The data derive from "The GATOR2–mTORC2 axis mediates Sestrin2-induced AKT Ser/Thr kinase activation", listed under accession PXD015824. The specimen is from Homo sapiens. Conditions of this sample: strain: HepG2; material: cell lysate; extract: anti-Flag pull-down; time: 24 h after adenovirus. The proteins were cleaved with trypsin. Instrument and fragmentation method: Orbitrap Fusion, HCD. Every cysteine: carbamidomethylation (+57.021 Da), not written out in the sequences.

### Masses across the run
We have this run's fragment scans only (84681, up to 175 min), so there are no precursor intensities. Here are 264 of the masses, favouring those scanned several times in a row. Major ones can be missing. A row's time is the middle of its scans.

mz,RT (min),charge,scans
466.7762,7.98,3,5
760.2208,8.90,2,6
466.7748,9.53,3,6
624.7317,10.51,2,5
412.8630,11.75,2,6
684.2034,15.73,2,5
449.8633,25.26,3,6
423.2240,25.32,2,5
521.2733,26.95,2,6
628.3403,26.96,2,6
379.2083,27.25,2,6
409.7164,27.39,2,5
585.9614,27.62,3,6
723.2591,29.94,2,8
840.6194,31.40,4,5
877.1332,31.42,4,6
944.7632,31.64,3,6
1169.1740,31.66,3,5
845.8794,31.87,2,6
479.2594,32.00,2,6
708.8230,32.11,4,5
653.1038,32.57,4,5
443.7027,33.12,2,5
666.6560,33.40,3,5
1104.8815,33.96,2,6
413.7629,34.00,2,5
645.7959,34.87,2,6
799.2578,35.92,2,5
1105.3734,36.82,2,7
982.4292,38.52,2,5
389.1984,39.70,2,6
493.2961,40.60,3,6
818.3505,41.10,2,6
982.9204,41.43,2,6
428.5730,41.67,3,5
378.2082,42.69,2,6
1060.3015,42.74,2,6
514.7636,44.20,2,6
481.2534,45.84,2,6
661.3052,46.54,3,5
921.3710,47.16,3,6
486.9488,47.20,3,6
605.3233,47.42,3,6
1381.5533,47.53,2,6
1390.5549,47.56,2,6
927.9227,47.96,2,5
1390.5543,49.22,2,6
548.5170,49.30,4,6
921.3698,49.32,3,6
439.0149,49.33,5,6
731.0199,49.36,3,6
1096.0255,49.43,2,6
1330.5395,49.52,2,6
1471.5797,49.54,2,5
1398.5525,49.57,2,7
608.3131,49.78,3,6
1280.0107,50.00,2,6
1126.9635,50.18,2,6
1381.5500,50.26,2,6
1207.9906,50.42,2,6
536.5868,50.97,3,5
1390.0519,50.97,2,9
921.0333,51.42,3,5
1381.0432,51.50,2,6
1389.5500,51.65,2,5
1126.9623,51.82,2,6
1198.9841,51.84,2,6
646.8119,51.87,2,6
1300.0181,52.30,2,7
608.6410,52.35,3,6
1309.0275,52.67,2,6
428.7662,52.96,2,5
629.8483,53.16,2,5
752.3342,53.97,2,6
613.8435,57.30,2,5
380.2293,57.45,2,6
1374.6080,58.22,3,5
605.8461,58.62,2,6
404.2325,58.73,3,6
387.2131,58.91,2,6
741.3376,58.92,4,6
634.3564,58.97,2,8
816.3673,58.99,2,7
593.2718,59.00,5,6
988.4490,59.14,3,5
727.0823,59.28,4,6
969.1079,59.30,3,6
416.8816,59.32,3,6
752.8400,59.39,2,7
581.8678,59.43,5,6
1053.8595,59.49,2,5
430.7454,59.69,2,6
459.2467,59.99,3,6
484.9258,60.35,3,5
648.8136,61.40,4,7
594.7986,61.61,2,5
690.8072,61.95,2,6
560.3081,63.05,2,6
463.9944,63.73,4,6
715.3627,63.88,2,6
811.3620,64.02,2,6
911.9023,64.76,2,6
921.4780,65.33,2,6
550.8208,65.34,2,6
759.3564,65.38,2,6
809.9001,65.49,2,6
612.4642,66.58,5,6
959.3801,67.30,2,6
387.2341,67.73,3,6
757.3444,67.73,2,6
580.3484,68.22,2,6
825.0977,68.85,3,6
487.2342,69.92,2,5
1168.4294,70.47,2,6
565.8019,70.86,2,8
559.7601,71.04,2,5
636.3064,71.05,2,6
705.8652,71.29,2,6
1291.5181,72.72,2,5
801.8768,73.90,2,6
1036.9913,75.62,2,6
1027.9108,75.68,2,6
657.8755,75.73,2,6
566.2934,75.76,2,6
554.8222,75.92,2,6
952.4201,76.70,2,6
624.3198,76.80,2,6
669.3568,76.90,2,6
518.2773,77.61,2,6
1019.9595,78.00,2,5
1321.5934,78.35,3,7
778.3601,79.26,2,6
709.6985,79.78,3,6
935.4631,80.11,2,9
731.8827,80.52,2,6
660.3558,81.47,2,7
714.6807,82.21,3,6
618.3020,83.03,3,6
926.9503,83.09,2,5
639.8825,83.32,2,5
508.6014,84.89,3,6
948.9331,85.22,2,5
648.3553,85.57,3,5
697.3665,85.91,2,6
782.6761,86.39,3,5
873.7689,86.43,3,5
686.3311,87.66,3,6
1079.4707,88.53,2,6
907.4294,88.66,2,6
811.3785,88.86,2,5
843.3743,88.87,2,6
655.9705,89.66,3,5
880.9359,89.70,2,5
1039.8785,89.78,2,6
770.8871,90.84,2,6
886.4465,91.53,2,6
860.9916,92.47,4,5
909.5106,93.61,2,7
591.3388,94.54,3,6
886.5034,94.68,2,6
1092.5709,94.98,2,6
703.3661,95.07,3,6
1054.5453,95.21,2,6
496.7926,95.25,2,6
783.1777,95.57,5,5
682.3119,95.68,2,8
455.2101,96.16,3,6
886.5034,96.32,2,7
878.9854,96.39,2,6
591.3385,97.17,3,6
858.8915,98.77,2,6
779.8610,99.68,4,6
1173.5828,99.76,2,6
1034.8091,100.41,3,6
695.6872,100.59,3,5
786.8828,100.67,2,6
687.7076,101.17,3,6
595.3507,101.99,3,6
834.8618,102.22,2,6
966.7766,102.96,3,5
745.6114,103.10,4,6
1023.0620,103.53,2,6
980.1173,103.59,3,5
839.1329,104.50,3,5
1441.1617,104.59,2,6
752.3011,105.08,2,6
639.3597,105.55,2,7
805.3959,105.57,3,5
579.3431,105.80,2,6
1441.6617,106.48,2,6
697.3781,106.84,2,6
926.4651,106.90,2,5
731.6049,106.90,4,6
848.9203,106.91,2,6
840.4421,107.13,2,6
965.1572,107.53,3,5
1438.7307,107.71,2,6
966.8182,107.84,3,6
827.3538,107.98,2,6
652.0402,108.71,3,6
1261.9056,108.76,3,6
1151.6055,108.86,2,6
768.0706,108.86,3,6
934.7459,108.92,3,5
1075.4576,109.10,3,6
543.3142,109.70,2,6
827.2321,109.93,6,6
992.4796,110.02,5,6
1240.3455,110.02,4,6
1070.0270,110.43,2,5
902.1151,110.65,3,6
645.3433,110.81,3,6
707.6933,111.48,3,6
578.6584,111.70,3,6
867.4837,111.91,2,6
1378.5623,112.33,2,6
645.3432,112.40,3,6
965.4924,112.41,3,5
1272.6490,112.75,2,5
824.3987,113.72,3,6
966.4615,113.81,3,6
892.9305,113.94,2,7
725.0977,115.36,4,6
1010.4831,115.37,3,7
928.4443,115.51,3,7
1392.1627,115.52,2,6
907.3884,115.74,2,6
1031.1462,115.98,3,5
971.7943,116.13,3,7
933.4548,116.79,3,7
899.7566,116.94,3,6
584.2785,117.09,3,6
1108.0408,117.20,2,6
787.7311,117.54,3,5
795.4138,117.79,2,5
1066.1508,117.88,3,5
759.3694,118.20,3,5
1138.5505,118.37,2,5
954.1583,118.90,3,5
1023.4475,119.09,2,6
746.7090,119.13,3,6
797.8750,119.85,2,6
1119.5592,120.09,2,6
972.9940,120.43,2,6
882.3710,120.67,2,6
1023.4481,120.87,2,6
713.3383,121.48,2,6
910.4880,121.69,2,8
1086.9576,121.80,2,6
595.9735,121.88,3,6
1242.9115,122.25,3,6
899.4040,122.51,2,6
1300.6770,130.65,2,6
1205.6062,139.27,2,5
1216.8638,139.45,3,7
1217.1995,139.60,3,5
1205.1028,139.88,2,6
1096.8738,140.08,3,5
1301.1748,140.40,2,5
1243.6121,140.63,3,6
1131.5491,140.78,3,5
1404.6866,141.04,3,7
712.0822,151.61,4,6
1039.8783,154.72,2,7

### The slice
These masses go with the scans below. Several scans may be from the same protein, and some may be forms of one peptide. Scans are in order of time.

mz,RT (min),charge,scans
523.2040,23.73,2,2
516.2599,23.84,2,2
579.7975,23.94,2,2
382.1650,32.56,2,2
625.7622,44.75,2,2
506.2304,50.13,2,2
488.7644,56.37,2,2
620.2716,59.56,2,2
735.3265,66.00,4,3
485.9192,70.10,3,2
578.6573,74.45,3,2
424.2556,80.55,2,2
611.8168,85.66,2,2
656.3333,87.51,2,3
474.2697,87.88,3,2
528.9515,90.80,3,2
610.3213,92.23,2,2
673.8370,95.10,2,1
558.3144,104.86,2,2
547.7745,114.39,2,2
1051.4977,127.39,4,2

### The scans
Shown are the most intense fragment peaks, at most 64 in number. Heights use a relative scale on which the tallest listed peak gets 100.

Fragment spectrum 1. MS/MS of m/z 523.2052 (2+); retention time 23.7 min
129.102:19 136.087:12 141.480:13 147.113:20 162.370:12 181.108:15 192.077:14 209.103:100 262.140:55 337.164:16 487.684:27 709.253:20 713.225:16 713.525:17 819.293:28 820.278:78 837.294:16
Match: AHQCGDDDK
Probability correct: 99%
Labelled peaks:
mz,ion
129.102,y1-H2O
147.113,y1
181.108,a2
209.103,b2
262.140,y2
337.164,b3
487.684,y8 2+
709.253,y6
819.293,y7-H2O
820.278,y7-NH3
837.294,y7

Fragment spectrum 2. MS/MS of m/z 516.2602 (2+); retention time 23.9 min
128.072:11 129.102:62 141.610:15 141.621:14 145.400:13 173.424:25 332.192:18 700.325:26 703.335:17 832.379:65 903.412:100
Match: KAEGSP[+15.9949]NQGK
Probability correct: 35%
Labelled peaks:
mz,ion
129.102,y1-H2O
332.192,y3
700.325,b7
703.335,y7
832.379,y8
903.412,y9

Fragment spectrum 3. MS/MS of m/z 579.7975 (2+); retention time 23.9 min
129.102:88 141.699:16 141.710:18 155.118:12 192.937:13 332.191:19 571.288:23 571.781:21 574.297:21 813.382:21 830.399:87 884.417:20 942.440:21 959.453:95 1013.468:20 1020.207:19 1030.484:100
Match: KAEGAQNQGQK
Probability correct: 99%
Labelled peaks:
mz,ion
129.102,y1-H2O
332.191,y3
571.288,p-NH3 2+
574.297,y5
813.382,y8-NH3
830.399,y8
884.417,b9
942.440,y9-NH3
959.453,y9
1013.468,y10-NH3
1030.484,y10

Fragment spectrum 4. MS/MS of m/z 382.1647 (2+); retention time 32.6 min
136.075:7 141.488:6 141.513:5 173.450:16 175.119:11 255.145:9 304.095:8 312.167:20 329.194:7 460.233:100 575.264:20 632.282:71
Match: MGDMGPR
Probability correct: 99%
Labelled peaks:
mz,ion
175.119,y1
255.145,y2-NH3
304.095,b3
312.167,y3-NH3
329.194,y3
460.233,y4
575.264,y5
632.282,y6

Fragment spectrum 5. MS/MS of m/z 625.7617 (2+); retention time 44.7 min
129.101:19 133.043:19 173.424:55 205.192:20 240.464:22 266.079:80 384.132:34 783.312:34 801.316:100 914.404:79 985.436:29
Match: DMHSTTQLACS
Probability correct: 90%
Labelled peaks:
mz,ion
133.043,Imm-C(cam)
266.079,y2
384.132,b3
783.312,b7-H2O
801.316,b7
914.404,b8
985.436,b9

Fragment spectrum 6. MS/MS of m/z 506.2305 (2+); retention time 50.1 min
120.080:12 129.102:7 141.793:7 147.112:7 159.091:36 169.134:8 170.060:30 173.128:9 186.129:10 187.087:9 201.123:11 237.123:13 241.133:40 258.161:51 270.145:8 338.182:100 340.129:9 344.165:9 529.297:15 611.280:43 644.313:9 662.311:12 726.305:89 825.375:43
Match: WVDGTDYR
Probability correct: 99%
Labelled peaks:
mz,ion
159.091,Imm-W
258.161,a2
338.182,y2
611.280,y5
726.305,y6
825.375,y7

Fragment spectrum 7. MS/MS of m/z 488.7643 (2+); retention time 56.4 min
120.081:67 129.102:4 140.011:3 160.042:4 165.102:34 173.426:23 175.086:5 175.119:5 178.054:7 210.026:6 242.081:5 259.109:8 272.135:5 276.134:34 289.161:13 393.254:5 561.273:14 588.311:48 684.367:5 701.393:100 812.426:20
Match: FQLVAENR
Probability correct: 98%
Labelled peaks:
mz,ion
120.081,Imm-F
175.119,y1
259.109,b2-NH3
272.135,y2-NH3
276.134,b2
289.161,y2
588.311,y5
684.367,y6-NH3
701.393,y6
812.426,y7-NH3

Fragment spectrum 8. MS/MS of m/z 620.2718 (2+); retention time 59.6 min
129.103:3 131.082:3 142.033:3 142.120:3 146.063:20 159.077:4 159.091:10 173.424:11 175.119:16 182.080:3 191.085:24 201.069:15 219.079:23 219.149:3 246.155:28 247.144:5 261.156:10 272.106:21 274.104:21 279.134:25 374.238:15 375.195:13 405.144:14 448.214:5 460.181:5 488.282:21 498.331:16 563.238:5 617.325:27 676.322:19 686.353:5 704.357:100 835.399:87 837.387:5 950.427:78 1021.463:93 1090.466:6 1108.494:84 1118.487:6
Match: MSADMSEIEAR
Probability correct: 99%
Labelled peaks:
mz,ion
131.082,int(SA-CO)
159.077,int(SA)
175.119,y1
191.085,a2
201.069,b2-H2O
219.079,b2
246.155,y2
272.106,b3-H2O
274.104,int(SAD)
375.195,y3
405.144,b4
488.282,y4
617.325,y5
686.353,y6-H2O
704.357,y6
835.399,y7
950.427,y8
1021.463,y9
1108.494,y10

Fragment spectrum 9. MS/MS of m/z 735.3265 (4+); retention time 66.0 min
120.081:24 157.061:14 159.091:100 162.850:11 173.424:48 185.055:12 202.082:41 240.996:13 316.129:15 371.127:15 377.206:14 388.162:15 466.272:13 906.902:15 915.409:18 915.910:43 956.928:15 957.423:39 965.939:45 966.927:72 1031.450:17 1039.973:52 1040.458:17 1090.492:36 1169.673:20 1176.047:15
Match: no confident match

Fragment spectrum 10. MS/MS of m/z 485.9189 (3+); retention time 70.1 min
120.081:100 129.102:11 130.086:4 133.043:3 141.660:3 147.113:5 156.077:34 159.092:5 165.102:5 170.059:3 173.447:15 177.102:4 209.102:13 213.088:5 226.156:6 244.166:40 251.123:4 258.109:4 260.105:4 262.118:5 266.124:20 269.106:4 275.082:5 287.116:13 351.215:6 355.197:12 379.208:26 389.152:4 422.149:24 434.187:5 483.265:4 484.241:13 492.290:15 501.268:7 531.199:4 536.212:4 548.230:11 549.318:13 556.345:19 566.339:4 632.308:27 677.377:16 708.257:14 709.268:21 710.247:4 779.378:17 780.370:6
Match: AHGLIGQFMQEPK
Probability correct: 99%
Labelled peaks:
mz,ion
120.081,Imm-F
129.102,y1-H2O
130.086,y1-NH3
147.113,y1
209.102,b2
226.156,y2-H2O
244.166,y2
258.109,int(QE)
260.105,int(MQ)
266.124,b3
351.215,a4
355.197,y3-H2O
379.208,b4
389.152,int(MQE)
483.265,y4-H2O
484.241,y4-NH3
492.290,b5
501.268,y4
549.318,b6
632.308,y5
677.377,b7
779.378,y6

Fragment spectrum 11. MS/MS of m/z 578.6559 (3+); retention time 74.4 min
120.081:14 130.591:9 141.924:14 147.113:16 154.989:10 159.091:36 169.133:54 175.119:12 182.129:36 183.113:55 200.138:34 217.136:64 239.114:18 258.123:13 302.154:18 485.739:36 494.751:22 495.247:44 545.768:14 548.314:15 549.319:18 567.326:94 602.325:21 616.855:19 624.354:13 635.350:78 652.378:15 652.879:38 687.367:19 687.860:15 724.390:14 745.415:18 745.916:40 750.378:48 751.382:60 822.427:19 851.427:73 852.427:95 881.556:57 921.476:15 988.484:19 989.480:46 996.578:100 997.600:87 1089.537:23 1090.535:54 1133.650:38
Match: IMWAVHN[+0.9840]GTRPPLIK
Probability correct: 90%
Labelled peaks:
mz,ion
147.113,y1
159.091,Imm-W
217.136,a2
567.326,y10 2+
616.855,y11 2+
652.378,y12 2+
745.415,y13 2+
881.556,y8
996.578,y9
1133.650,y10

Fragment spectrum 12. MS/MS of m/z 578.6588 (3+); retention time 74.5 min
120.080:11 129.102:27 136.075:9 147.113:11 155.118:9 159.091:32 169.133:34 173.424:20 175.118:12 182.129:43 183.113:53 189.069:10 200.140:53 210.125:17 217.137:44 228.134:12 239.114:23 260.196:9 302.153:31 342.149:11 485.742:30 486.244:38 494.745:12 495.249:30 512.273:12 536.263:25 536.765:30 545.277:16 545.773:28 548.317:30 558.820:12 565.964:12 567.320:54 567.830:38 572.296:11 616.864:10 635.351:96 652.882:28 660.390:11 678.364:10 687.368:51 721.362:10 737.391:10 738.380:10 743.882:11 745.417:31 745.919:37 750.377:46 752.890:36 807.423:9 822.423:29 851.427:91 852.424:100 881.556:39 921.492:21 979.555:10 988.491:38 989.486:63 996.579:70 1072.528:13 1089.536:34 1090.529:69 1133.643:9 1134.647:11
Same precursor as scan 11 and at about the same time. Shared peaks include scan 11's y1, y8, y9, y10, y10 2+, y11 2+ and y13 2+.
Match: IMWAVHN[+0.9840]GTRPPLIK
Probability correct: 90%
Labelled peaks:
mz,ion
129.102,y1-H2O
147.113,y1
159.091,Imm-W
217.137,a2
260.196,y2
567.320,y10 2+
616.864,y11 2+
738.380,b6
745.417,y13 2+
745.919,y13 2+ iso1
881.556,y8
979.555,y9-NH3
996.579,y9
1133.643,y10
1134.647,y10 iso1

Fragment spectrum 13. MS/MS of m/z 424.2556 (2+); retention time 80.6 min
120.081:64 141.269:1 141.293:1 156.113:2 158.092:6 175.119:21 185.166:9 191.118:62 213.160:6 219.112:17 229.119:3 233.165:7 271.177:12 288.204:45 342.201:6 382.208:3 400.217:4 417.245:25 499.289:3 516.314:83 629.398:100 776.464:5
Match: AFIVELR
Probability correct: 99%
Labelled peaks:
mz,ion
120.081,Imm-F
158.092,y1-NH3
175.119,y1
185.166,int(IV-CO)
191.118,a2
213.160,int(IV)
219.112,b2
229.119,int(VE)
271.177,y2-NH3
288.204,y2
342.201,int(IVE)
400.217,y3-NH3
417.245,y3
499.289,y4-NH3
516.314,y4
629.398,y5
776.464,y6

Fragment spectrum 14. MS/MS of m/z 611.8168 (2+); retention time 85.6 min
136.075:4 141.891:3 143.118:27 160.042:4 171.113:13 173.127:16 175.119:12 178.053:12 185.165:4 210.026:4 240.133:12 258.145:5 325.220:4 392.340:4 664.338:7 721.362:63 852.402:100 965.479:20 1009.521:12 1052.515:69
Match: AVSIMGNEVFR
Probability correct: 99%
Labelled peaks:
mz,ion
143.118,a2
171.113,b2
175.119,y1
240.133,b3-H2O
258.145,b3
664.338,y5
721.362,y6
852.402,y7
965.479,y8
1052.515,y9

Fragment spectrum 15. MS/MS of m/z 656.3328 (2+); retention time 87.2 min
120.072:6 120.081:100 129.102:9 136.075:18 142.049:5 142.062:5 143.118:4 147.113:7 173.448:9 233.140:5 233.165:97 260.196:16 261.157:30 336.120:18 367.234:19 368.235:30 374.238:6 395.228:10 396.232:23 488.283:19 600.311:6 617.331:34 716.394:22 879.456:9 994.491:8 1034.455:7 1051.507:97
Match: FLGDYVENLNK
Probability correct: 99%
Labelled peaks:
mz,ion
120.081,Imm-F
129.102,y1-H2O
136.075,Imm-Y
147.113,y1
233.165,a2
261.157,b2
336.120,int(GDY)
374.238,y3
488.283,y4
617.331,y5
716.394,y6
879.456,y7
994.491,y8
1051.507,b9

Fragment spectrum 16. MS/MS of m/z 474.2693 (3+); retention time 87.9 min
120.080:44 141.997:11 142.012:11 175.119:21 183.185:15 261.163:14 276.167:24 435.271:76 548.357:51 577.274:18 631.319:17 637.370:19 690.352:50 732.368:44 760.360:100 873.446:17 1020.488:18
Match: MALRACGLIIFR
Probability correct: 90%
Labelled peaks:
mz,ion
120.080,Imm-F
175.119,y1
435.271,y3
548.357,y4
732.368,a7
760.360,b7
873.446,b8

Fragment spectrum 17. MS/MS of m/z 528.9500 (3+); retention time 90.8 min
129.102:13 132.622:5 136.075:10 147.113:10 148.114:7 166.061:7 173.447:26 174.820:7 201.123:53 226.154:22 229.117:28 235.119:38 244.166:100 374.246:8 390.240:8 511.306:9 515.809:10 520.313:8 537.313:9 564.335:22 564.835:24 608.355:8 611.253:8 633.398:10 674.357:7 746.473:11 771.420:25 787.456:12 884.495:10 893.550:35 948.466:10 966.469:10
Match: VENDPHFIIYLPK
Probability correct: 99%
Labelled peaks:
mz,ion
129.102,y1-H2O
136.075,Imm-Y
147.113,y1
201.123,a2
226.154,y2-H2O
229.117,b2
235.119,int(PH)
244.166,y2
374.246,int(FII)
390.240,int(IIY)
511.306,int(HFII)
515.809,y8 2+
520.313,y4
564.335,y9 2+
564.835,y9 2+ iso1
608.355,int(PHFII)
633.398,y5
771.420,int(PHFIIY)
893.550,y7

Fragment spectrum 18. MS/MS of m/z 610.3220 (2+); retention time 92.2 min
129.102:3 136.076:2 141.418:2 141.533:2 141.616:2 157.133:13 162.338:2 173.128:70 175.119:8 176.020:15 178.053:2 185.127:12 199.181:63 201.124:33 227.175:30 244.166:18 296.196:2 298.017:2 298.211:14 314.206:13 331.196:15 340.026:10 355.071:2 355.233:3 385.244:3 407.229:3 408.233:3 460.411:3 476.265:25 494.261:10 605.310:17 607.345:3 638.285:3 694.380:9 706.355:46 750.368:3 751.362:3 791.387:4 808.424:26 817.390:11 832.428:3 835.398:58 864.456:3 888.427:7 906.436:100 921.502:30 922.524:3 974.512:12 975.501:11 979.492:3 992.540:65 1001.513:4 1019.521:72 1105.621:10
Match: SILAETEGMLR
Probability correct: 99%
Labelled peaks:
mz,ion
157.133,int(LA-CO)
173.128,a2
175.119,y1
185.127,int(LA)
199.181,int(IL-CO)
201.124,b2
227.175,int(IL)
296.196,b3-H2O
298.211,int(ILA)
314.206,b3
385.244,b4
476.265,y4
605.310,y5
706.355,y6
817.390,y7-H2O
835.398,y7
888.427,y8-H2O
906.436,y8
1001.513,y9-H2O
1019.521,y9

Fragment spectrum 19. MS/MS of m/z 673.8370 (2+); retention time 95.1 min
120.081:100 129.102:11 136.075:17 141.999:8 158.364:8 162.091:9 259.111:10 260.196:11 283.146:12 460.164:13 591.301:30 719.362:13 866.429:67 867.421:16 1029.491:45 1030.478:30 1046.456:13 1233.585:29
Match: LGFYFQSEDIK
Probability correct: 99%
Labelled peaks:
mz,ion
120.081,Imm-F
129.102,y1-H2O
136.075,Imm-Y
260.196,y2
591.301,y5
719.362,y6
866.429,y7
1029.491,y8
1233.585,y10

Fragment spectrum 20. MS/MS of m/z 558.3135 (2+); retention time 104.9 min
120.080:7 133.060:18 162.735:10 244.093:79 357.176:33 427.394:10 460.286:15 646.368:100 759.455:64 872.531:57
Match: DQLIWSVVR
Probability correct: 99%
Labelled peaks:
mz,ion
244.093,b2
357.176,b3
460.286,y4
646.368,y5
759.455,y6
872.531,y7

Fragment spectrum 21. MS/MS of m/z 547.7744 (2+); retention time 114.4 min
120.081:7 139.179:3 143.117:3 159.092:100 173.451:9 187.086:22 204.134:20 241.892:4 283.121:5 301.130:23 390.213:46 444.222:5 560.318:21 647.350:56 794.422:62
Match: GGWFSGLWGK
Probability correct: 99%
Labelled peaks:
mz,ion
120.081,Imm-F
159.092,Imm-W
204.134,y2
283.121,b3-H2O
301.130,b3
390.213,y3
444.222,int(SGLW)
560.318,y5
647.350,y6
794.422,y7

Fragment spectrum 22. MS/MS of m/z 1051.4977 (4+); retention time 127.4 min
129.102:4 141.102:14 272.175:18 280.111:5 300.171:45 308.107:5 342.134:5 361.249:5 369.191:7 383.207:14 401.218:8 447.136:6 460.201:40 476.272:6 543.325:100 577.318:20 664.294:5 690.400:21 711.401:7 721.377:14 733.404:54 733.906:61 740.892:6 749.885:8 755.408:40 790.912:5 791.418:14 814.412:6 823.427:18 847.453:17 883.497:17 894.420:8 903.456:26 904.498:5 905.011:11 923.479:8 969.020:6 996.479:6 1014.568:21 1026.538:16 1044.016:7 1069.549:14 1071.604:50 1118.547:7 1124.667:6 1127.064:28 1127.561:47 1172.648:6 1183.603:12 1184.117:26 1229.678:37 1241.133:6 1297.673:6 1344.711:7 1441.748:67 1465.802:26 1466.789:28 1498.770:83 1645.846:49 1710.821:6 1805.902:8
Match: LWTLSANDMEDDSMDLIDSDELLDPEDLKKPDPASLR
Probability correct: 90%
Labelled peaks:
mz,ion
272.175,a2
300.171,b2
383.207,b3-H2O
401.218,b3
447.136,int(EDDS)
543.325,y5
711.401,int(PEDLKK)
733.404,y13 2+
733.906,y13 2+ iso1
755.408,y7
790.912,y14 2+
847.453,y15 2+
883.497,y8
1069.549,y19 2+
1118.547,y20-NH3 2+
1124.667,y10
1127.064,y20 2+
1127.561,y20 2+ iso1
1183.603,y21 2+
1297.673,y23 2+
1465.802,y13

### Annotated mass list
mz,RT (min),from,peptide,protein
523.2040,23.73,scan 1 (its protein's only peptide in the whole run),AHQCGDDDK,TRIR (rests on one peptide)
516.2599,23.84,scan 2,KAEGSP[+15.9949]NQGK (only a guess),"RRBP1, if the peptide is right"
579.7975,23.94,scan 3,KAEGAQNQGQK,RRBP1
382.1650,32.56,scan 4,MGDMGPR,PSPC1
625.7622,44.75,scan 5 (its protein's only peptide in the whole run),DMHSTTQLACS,SNRNP70 (rests on one peptide)
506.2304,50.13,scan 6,WVDGTDYR,ASGR2
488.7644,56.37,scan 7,FQLVAENR,ITIH2
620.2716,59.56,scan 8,MSADMSEIEAR,MAP3K7
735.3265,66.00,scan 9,no label,-
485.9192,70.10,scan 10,AHGLIGQFMQEPK,ITIH2
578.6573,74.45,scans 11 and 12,IMWAVHN[+0.9840]GTRPPLIK,MAP3K7
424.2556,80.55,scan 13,AFIVELR,MAP3K7
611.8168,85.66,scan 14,AVSIMGNEVFR,VPS13C
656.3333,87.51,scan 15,FLGDYVENLNK,VPS13C
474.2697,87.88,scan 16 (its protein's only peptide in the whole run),MALRACGLIIFR,NUDT2 (rests on one peptide)
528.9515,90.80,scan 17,VENDPHFIIYLPK,ITIH2
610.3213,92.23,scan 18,SILAETEGMLR,RRBP1
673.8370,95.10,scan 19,LGFYFQSEDIK,ITIH2
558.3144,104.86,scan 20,DQLIWSVVR,VPS13C
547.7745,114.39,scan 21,GGWFSGLWGK,VPS13C
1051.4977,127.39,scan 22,LWTLSANDMEDDSMDLIDSDELLDPEDLKKPDPASLR,CIAPIN1

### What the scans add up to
- Scans 3 and 18: 2 peptides of Ribosome-binding protein 1 (RRBP1, Q9P2E9). These scans cover residues 501-511 and 1133-1143 of its 1410 residues. Scan 2 may belong here too.
- Scans 7, 10, 17 and 19: 4 peptides of Inter-alpha-trypsin inhibitor heavy chain H2 (ITIH2, P19823). These scans cover residues 43-50, 699-711, 762-772 and 856-868 of its 946 residues.
- Scans 8, 11, 12 and 13: 3 peptides of Mitogen-activated protein kinase kinase kinase 7 (MAP3K7, O43318). These scans cover residues 73-79, 239-253 and 388-398 of its 606 residues.
- Scans 14, 15, 20 and 21: 4 peptides of Intermembrane lipid transfer protein VPS13C (VPS13C, Q709C8). These scans cover residues 14-24, 471-480, 1146-1156 and 3395-3403 of its 3753 residues.